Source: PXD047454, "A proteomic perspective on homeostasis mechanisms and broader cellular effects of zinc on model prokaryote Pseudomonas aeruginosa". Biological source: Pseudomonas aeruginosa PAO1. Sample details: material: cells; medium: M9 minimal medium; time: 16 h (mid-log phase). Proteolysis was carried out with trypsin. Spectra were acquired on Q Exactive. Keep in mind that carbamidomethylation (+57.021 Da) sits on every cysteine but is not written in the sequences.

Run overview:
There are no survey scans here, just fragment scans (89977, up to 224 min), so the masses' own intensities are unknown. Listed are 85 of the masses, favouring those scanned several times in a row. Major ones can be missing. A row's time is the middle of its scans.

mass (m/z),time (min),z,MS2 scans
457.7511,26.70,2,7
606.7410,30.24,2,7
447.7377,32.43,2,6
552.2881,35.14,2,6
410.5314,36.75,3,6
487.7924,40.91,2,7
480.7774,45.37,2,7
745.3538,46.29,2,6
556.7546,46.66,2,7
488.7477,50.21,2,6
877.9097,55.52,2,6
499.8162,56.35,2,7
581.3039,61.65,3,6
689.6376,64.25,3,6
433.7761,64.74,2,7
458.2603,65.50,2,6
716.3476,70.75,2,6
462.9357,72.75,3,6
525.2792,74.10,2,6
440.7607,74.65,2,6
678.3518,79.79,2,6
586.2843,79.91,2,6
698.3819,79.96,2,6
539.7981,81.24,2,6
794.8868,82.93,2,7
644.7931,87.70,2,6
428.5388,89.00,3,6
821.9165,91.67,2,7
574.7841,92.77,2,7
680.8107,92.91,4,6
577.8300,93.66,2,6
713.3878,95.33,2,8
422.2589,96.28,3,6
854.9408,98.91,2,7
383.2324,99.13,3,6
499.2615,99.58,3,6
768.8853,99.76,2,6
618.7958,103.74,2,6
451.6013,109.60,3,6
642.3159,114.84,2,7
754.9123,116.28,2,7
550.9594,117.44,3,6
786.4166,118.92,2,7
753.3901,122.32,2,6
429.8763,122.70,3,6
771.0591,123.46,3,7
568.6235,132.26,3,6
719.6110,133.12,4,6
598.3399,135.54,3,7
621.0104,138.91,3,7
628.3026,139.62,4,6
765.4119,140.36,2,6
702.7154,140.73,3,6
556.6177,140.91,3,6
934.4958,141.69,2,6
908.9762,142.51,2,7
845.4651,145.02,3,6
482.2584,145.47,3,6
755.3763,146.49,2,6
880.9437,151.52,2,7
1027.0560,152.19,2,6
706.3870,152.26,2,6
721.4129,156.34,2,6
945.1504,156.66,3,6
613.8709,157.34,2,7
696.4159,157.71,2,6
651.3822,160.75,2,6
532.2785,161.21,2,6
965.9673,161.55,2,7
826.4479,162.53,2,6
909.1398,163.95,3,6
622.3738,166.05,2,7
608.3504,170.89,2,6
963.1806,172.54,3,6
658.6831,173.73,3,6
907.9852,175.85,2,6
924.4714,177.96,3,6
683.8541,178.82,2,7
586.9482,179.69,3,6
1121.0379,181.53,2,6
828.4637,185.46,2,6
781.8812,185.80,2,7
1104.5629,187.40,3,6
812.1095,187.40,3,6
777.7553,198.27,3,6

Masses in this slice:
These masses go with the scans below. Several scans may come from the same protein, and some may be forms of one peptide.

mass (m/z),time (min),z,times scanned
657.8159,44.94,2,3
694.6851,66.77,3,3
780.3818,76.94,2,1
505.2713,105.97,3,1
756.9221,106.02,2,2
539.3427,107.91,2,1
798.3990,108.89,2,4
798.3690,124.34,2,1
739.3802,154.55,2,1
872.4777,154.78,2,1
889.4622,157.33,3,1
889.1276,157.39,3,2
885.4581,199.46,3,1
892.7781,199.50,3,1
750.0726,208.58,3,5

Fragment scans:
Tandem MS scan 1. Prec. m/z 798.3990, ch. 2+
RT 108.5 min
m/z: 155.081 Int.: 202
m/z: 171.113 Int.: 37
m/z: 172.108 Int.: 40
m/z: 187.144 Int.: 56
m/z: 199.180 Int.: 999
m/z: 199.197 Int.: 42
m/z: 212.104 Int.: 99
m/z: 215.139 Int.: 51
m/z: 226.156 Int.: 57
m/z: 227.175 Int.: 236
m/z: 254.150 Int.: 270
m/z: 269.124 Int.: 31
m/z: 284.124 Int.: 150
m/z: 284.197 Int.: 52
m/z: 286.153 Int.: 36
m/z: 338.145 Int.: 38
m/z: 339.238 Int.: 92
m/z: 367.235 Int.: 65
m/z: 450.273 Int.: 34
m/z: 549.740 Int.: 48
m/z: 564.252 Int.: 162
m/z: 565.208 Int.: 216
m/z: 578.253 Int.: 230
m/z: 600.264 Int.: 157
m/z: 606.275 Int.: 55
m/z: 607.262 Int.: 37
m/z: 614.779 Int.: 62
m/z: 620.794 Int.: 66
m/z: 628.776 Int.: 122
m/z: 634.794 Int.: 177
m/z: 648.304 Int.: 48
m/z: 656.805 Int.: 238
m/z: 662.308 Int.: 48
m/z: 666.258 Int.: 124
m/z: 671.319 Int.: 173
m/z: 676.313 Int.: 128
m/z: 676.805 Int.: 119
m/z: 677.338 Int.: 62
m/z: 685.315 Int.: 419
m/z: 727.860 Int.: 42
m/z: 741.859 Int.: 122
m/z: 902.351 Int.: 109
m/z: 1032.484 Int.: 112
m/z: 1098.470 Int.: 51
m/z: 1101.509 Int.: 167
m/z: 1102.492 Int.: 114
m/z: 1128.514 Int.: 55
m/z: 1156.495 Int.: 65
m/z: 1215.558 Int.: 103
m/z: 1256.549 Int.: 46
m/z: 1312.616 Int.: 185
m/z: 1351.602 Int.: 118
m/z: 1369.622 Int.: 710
Explained peaks: none
First choice: no reliable match

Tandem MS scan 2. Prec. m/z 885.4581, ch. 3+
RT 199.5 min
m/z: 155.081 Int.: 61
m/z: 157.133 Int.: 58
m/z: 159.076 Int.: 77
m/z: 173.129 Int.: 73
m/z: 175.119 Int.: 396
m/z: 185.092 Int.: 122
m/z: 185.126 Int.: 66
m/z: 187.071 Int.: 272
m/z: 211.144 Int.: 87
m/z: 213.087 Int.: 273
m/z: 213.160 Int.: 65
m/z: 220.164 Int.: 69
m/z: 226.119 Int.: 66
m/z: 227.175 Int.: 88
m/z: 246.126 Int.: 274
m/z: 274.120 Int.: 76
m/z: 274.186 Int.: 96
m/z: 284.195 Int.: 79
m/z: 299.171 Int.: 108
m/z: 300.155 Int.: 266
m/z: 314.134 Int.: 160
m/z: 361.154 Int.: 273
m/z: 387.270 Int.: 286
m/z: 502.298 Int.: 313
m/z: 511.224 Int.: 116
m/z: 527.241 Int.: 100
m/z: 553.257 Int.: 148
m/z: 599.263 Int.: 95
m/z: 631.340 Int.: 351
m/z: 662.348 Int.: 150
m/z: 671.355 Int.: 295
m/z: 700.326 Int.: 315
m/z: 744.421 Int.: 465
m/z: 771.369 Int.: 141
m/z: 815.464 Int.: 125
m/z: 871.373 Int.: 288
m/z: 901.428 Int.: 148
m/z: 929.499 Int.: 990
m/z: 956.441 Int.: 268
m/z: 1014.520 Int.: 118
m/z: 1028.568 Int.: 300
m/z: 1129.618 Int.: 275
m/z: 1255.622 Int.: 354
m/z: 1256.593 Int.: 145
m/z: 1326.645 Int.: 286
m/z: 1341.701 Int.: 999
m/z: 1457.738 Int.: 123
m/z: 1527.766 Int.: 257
Explained peaks: 175.119 is y1 +R, 274.186 is y2 +V, 387.270 is y3 +I, 502.298 is y4 +D, 631.340 is y5 +E, 744.421 is y6 +L, 815.464 is y7 +A, 929.499 is y8 +N, 1028.568 is y9 +V, 1129.618 is y10 +T, 1341.701 is y12 +PD, 671.355 is y12^2, 1527.766 is y14 +AD, 187.071 is b2 +AD, 901.428 is b9, 1014.520 is b10 +L, 662.348 is y12-H2O^2, 159.076 is a2, 157.133 is internal AL-CO, 185.092 is internal DP-CO, 185.126 is internal AL, 213.087 is internal DP, 213.160 is internal LV, 227.175 is internal LL, 284.195 is internal ALV, 299.171 is internal NAL, 300.155 is internal LAD, 314.134 is internal PDT, 527.241 is internal PDTVN
First choice: ADESTNALVLLADPDTVNALEDIVR
Conf.: confident, 99%
Protein: Secretin XcpQ (xcpQ, P35818)

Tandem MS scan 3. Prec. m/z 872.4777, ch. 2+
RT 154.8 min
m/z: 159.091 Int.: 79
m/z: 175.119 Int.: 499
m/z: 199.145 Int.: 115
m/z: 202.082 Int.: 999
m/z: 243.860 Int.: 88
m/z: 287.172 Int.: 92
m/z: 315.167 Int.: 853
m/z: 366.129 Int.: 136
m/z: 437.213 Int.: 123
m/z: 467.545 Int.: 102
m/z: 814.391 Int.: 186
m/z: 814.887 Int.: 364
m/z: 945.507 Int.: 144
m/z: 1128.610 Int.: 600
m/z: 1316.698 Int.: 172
Explained peaks: 1128.610 is y10, 1316.698 is y12 +ST, 202.082 is b2 +SN, 315.167 is b3 +L, 287.172 is a3
First choice: SNLLSTPSLLTLDNQK
Conf.: fairly confident, 90%
Protein: Secretin XcpQ (xcpQ, P35818)

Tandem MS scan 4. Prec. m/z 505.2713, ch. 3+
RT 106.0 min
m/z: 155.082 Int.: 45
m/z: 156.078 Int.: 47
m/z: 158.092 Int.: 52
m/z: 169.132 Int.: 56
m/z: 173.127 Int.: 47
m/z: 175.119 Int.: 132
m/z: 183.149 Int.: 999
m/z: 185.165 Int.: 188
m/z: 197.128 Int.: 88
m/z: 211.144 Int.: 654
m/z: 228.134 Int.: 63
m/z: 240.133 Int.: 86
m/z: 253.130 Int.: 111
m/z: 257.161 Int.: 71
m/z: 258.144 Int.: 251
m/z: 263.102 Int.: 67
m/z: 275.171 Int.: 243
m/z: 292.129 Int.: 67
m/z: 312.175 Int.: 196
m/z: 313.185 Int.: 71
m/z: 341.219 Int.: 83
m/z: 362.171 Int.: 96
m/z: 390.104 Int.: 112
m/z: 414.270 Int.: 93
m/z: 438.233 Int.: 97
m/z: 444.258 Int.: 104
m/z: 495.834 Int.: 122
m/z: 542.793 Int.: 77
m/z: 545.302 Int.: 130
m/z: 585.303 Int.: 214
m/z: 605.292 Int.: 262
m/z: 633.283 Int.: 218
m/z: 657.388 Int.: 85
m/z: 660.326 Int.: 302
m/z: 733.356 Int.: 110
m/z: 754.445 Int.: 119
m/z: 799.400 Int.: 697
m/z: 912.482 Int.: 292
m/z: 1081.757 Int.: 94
Explained peaks: none
First choice: unknown

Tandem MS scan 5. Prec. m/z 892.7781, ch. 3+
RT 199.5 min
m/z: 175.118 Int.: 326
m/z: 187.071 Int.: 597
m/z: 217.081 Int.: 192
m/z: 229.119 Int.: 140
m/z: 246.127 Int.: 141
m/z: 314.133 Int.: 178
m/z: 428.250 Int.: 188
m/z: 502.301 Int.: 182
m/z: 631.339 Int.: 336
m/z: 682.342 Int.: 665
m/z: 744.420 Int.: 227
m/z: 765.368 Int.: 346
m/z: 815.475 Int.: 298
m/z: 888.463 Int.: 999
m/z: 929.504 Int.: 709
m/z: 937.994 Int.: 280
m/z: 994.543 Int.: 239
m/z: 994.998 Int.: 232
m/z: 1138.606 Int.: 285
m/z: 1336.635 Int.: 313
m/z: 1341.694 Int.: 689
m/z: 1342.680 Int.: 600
Explained peaks: 175.118 is y1 +R, 502.301 is y4 +DIV, 631.339 is y5 +E, 744.420 is y6 +L, 815.475 is y7 +A, 929.504 is y8 +N, 1341.694 is y12, 888.463 is y16^2, 937.994 is y17^2 +V, 994.543 is y18^2 +L, 187.071 is b2 +AD, 217.081 is internal ES, 229.119 is internal DI, 314.133 is internal PDT
First choice: ADESTNALVLLADPDTVNALEDIVR with a sodium ion in place of a proton (+21.982 Da) (unlocalised)
Conf.: tentative, 40%
Protein: Secretin XcpQ (xcpQ, P35818), if the peptide is right

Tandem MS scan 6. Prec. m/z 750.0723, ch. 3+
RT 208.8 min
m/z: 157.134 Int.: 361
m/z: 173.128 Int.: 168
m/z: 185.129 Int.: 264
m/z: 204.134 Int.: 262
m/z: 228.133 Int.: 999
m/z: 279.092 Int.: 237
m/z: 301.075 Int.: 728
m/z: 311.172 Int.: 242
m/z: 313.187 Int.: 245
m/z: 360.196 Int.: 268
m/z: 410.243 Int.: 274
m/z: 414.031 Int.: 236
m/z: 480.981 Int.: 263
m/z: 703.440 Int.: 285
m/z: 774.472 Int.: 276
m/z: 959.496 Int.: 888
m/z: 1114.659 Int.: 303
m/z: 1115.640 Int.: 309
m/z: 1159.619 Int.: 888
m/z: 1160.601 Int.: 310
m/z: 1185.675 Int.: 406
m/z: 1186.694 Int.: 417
Explained peaks: none
First choice: no reliable match

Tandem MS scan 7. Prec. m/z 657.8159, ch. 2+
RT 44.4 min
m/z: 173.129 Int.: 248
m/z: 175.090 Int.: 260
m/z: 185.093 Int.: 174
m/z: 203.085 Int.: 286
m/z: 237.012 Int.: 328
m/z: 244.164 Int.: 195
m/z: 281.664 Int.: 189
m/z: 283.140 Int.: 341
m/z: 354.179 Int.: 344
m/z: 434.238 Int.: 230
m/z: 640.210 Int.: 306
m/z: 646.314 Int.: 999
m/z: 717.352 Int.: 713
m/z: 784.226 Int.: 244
Explained peaks: 434.238 is y4, 646.314 is y6 +PD, 717.352 is y7 +A, 173.129 is a2, 283.140 is internal PGQ, 354.179 is internal PGQA
First choice: SLDPGQAPDATSR
Conf.: fairly confident, 90%
Protein: AAA family ATPase (PA3728, Q9HXR4)

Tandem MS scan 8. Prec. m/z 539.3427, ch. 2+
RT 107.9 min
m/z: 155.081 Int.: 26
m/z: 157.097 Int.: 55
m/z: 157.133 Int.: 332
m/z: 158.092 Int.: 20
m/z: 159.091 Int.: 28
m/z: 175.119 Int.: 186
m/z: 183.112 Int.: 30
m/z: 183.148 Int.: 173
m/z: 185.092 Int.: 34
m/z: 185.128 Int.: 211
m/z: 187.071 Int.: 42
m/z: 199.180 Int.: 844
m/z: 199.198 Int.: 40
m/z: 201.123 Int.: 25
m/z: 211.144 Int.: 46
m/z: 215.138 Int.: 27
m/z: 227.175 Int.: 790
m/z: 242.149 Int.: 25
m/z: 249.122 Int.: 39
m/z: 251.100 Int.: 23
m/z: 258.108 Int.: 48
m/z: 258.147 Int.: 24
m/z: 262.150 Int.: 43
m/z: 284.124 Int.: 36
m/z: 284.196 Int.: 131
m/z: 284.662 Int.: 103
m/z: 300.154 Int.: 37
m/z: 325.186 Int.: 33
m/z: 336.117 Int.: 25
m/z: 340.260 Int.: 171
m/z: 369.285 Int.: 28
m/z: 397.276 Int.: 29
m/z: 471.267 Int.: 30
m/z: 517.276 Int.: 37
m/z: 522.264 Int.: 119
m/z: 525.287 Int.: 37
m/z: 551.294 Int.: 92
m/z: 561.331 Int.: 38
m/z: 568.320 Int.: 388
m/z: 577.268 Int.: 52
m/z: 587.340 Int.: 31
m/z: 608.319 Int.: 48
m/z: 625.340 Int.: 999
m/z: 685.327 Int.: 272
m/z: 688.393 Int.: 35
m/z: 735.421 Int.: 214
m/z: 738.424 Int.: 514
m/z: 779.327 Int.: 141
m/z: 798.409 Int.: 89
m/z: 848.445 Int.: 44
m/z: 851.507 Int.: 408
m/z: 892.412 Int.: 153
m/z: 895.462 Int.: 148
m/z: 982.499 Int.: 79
Explained peaks: 175.119 is y1 +R, 471.267 is y4 +PQA, 568.320 is y5 +P, 284.662 is y5^2, 625.340 is y6 +G, 738.424 is y7 +L, 851.507 is y8 +I, 227.175 is b2 +LI, 340.260 is b3 +I, 158.092 is y1-NH3, 551.294 is y5-NH3, 608.319 is y6-NH3, 199.180 is a2, 155.081 is internal GP, 284.196 is internal ILG
First choice: LIILGPPQAR
Conf.: confident, 99%
Protein: Secretin XcpQ (xcpQ, P35818)

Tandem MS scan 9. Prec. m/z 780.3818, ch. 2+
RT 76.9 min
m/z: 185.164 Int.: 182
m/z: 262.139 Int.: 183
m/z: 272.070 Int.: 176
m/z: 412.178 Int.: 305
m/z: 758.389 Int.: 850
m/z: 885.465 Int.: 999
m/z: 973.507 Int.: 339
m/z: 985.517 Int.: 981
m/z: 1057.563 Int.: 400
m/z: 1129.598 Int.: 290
Explained peaks: 262.139 is y2 +DK, 885.465 is y8, 1057.563 is y10 +AT
First choice: SDTQAATPAQDVLDK
Conf.: tentative, 60%
Protein: AAA family ATPase (PA3728, Q9HXR4), if the peptide is right

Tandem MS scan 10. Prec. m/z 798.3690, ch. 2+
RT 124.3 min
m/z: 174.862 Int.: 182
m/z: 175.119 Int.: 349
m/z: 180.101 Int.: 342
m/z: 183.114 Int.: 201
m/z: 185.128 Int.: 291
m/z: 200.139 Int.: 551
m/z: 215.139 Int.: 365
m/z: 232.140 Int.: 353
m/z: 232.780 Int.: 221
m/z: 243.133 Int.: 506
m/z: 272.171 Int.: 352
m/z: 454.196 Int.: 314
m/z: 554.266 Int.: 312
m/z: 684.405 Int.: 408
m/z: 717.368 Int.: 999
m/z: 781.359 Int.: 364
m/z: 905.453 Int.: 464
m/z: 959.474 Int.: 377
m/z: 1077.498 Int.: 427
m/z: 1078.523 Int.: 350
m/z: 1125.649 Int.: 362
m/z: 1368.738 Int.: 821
Explained peaks: 175.119 is y1 +R, 232.140 is y2 +G, 905.453 is y8, 1077.498 is y10 +GD, 243.133 is b2 +LE, 215.139 is a2
First choice: LEEFGDSQMDVIGR
Conf.: fairly confident, 85%
Protein: AAA family ATPase (PA3728, Q9HXR4)

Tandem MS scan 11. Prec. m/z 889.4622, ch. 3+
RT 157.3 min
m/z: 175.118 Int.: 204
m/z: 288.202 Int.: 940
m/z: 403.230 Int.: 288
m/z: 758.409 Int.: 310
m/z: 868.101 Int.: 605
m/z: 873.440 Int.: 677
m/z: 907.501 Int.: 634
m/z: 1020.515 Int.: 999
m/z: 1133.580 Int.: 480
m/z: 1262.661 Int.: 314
Explained peaks: 175.118 is y1 +R, 288.202 is y2 +L, 403.230 is y3 +D, 758.409 is y7, 873.440 is y8 +D, 1020.515 is y9 +F, 1133.580 is y10 +L, 907.501 is b9
First choice: GPEGRPSILPTNANQLFDGQAVDLR as its M+1 isotope
Conf.: fairly confident, 90%
Protein: Secretin XcpQ (xcpQ, P35818)

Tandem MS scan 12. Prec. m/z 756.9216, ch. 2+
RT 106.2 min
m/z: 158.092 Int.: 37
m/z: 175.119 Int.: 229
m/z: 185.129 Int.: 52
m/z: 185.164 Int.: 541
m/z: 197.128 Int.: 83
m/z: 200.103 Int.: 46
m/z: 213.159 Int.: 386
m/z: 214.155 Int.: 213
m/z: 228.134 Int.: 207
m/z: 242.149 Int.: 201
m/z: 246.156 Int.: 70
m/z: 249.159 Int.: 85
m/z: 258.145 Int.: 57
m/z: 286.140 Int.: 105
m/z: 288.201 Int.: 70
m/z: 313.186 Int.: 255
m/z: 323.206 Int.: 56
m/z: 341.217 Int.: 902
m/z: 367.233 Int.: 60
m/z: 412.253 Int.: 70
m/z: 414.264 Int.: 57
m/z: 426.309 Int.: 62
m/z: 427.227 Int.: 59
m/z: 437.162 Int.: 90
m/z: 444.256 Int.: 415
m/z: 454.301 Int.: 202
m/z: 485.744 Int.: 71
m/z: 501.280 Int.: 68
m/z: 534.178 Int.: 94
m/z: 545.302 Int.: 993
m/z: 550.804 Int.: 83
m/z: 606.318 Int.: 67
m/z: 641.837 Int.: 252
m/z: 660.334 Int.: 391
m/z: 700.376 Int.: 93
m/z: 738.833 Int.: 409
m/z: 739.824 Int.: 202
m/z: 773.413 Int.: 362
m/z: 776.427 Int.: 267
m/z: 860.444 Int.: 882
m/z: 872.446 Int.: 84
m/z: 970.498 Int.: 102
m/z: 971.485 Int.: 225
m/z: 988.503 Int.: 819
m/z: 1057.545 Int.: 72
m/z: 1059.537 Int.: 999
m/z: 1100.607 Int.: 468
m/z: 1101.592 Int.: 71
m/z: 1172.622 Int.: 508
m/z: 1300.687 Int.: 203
Explained peaks: 175.119 is y1 +R, 246.156 is y2 +A, 444.256 is y4 +PT, 545.302 is y5 +T, 660.334 is y6 +D, 773.413 is y7 +L, 860.444 is y8 +S, 988.503 is y9 +Q, 1059.537 is y10 +A, 1172.622 is y11 +L, 1300.687 is y12 +Q, 700.376 is y13^2 +V, 213.159 is b2 +LV, 341.217 is b3 +Q, 454.301 is b4 +L, 158.092 is y1-NH3, 427.227 is y4-NH3, 970.498 is y9-H2O, 971.485 is y9-NH3, 641.837 is y12-H2O^2, 323.206 is b3-H2O, 185.164 is a2, 426.309 is a4, 185.129 is internal LA, 200.103 is internal AQ, 214.155 is internal QL-CO, 228.134 is internal VQ, 242.149 is internal QL, 313.186 is internal QLA, 412.253 is internal VQLA
First choice: LVQLAQSLDTPTAR
Conf.: confident, 99%
Protein: Secretin XcpQ (xcpQ, P35818)

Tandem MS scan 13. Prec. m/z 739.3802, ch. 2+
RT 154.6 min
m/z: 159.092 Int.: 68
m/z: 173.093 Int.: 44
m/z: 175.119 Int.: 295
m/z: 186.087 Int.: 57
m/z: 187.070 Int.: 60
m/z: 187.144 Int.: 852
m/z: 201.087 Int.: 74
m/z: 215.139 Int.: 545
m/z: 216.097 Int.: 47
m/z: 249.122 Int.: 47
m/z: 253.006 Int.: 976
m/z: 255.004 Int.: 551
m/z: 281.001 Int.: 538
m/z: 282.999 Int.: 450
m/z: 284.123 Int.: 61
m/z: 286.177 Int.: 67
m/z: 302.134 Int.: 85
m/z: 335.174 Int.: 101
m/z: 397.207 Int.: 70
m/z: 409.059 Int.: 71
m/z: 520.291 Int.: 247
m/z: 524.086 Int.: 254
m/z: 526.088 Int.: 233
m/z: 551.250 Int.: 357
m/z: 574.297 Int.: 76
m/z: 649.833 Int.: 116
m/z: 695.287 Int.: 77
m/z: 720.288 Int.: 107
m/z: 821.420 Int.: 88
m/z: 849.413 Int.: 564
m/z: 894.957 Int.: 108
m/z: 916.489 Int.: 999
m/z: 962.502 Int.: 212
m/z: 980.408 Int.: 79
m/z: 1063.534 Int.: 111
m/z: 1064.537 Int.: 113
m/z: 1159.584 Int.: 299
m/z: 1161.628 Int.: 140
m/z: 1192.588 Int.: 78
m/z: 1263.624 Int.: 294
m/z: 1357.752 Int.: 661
Explained peaks: 335.174 is y3 +GMK, 551.250 is y5 +SE, 849.413 is y8 +GQI, 962.502 is y9 +L, 1063.534 is y10 +T, 1192.588 is y11 +E, 1263.624 is y12 +A, 215.139 is b2 +TL, 286.177 is b3 +A, 397.207 is b4-H2O, 187.144 is a2, 284.123 is internal AET-H2O, 302.134 is internal AET, 1064.537 is y10 iso1
First choice: TLAETLGQISEGMK
Conf.: confident, 99%
Protein: Secretin XcpQ (xcpQ, P35818)

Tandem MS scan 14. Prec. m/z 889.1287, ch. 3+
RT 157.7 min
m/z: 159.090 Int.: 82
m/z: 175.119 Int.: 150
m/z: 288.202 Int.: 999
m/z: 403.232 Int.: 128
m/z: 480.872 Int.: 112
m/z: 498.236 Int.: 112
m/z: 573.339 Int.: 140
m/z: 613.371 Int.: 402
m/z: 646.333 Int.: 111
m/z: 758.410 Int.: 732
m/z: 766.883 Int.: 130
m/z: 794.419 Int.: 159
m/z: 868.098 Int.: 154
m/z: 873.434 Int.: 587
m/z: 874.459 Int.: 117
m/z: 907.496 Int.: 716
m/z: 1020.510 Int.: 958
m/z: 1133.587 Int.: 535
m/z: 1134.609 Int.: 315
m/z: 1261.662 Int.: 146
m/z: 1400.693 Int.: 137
Explained peaks: 175.119 is y1 +R, 288.202 is y2 +L, 403.232 is y3 +D, 573.339 is y5 +AV, 758.410 is y7 +GQ, 873.434 is y8 +D, 1020.510 is y9 +F, 1133.587 is y10 +L, 1261.662 is y11 +Q, 794.419 is b8, 907.496 is b9 +L, 766.883 is b15^2
First choice: GPEGRPSILPTNANQLFDGQAVDLR
Conf.: fairly confident, 90%
Protein: Secretin XcpQ (xcpQ, P35818)

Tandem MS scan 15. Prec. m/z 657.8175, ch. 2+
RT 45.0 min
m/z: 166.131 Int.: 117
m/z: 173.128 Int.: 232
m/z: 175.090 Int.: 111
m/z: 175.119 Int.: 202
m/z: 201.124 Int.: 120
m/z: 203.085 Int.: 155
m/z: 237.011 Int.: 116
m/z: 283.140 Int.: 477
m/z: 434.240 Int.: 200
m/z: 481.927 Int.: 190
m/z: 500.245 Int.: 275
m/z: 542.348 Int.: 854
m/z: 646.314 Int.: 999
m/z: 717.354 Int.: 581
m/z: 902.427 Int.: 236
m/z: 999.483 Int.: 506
Same precursor as scan 7. Recurring here: that scan's y4, y6 and y7.
Explained peaks: 175.119 is y1 +R, 434.240 is y4 +ATS, 646.314 is y6 +PD, 717.354 is y7 +A, 902.427 is y9 +GQ, 999.483 is y10 +P, 500.245 is y10^2, 201.124 is b2 +SL, 173.128 is a2, 283.140 is internal PGQ
First choice: SLDPGQAPDATSR
Conf.: confident, 99%
Protein: AAA family ATPase (PA3728, Q9HXR4)

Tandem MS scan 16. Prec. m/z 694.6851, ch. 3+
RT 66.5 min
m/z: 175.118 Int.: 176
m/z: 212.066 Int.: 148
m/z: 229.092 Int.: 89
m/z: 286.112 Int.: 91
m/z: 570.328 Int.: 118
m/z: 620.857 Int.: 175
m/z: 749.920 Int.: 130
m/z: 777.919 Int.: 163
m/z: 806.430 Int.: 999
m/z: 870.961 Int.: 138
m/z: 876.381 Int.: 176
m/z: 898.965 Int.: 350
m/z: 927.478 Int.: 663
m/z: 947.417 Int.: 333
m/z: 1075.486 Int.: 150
Explained peaks: 175.118 is y1 +R, 570.328 is y11^2, 620.857 is y12^2 +T, 777.919 is y15^2 +GEQ, 806.430 is y16^2 +G, 898.965 is y18^2 +GQ, 927.478 is y19^2 +G, 229.092 is b2 +NN, 286.112 is b3 +G, 212.066 is b2-NH3
First choice: NNGGQGGEQTGGGRPSNILIR
Conf.: fairly confident, 90%
Protein: Secretin XcpQ (xcpQ, P35818)

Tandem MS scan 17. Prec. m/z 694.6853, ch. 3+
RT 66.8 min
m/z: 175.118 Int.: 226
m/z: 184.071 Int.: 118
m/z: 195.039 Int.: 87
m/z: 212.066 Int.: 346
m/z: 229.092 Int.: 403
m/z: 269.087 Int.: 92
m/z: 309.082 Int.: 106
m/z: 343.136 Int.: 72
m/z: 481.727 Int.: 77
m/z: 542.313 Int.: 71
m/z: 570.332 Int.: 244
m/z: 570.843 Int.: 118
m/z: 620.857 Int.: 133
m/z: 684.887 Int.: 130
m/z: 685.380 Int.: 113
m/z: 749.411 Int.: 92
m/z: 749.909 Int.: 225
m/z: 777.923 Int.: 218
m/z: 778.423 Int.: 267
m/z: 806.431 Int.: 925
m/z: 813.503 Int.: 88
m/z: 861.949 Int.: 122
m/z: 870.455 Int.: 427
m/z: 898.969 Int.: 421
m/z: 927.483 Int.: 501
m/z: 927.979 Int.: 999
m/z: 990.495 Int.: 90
The same precursor as scan 16 and at about the same time. Recurring here: that scan's b2, y1, y11^2, y12^2, y15^2, y16^2, y18^2 and y19^2.
Explained peaks: 175.118 is y1 +R, 570.332 is y11^2, 620.857 is y12^2 +T, 684.887 is y13^2 +Q, 749.411 is y14^2 +E, 777.923 is y15^2 +G, 806.431 is y16^2 +G, 870.455 is y17^2 +Q, 898.969 is y18^2 +G, 927.483 is y19^2 +G, 229.092 is b2 +NN, 343.136 is b4 +GG, 861.949 is y17-NH3^2, 212.066 is b2-NH3, 269.087 is b3-NH3, 778.423 is y15^2 iso1, 927.979 is y19^2 iso1
First choice: NNGGQGGEQTGGGRPSNILIR
Conf.: confident, 99%
Protein: Secretin XcpQ (xcpQ, P35818)

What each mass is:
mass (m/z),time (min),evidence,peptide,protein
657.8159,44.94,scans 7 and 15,SLDPGQAPDATSR,AAA family ATPase (Q9HXR4)
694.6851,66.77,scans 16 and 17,NNGGQGGEQTGGGRPSNILIR,xcpQ
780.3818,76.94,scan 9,SDTQAATPAQDVLDK (uncertain),"AAA family ATPase (Q9HXR4), if the peptide is right"
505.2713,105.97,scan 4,unlabelled,-
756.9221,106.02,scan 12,LVQLAQSLDTPTAR,xcpQ
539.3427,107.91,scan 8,LIILGPPQAR,xcpQ
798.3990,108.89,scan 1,unlabelled,-
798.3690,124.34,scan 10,LEEFGDSQMDVIGR,AAA family ATPase (Q9HXR4)
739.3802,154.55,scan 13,TLAETLGQISEGMK,xcpQ
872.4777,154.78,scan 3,SNLLSTPSLLTLDNQK,xcpQ
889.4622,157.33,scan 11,GPEGRPSILPTNANQLFDGQAVDLR as its M+1 isotope,xcpQ
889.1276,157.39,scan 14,GPEGRPSILPTNANQLFDGQAVDLR,xcpQ
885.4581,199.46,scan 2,ADESTNALVLLADPDTVNALEDIVR,xcpQ
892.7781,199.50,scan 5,ADESTNALVLLADPDTVNALEDIVR with a sodium ion in place of a proton (+21.982 Da) (unlocalised) (only a guess),"xcpQ, if the peptide is right"
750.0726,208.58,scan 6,unlabelled,-

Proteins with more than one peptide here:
- Scans 2, 3, 8, 11, 12, 13, 14, 16 and 17: 7 peptides of Secretin XcpQ (xcpQ, P35818). These scans cover residues 252-261, 264-277, 293-352, 445-460 and 629-653 of its 658 residues. Scan 5 may belong here too.
- Scans 7, 10 and 15: 2 peptides of AAA family ATPase (PA3728, Q9HXR4). These scans cover residues 50-63 and 1331-1343 of its 1746 residues. Scan 9 may belong here too.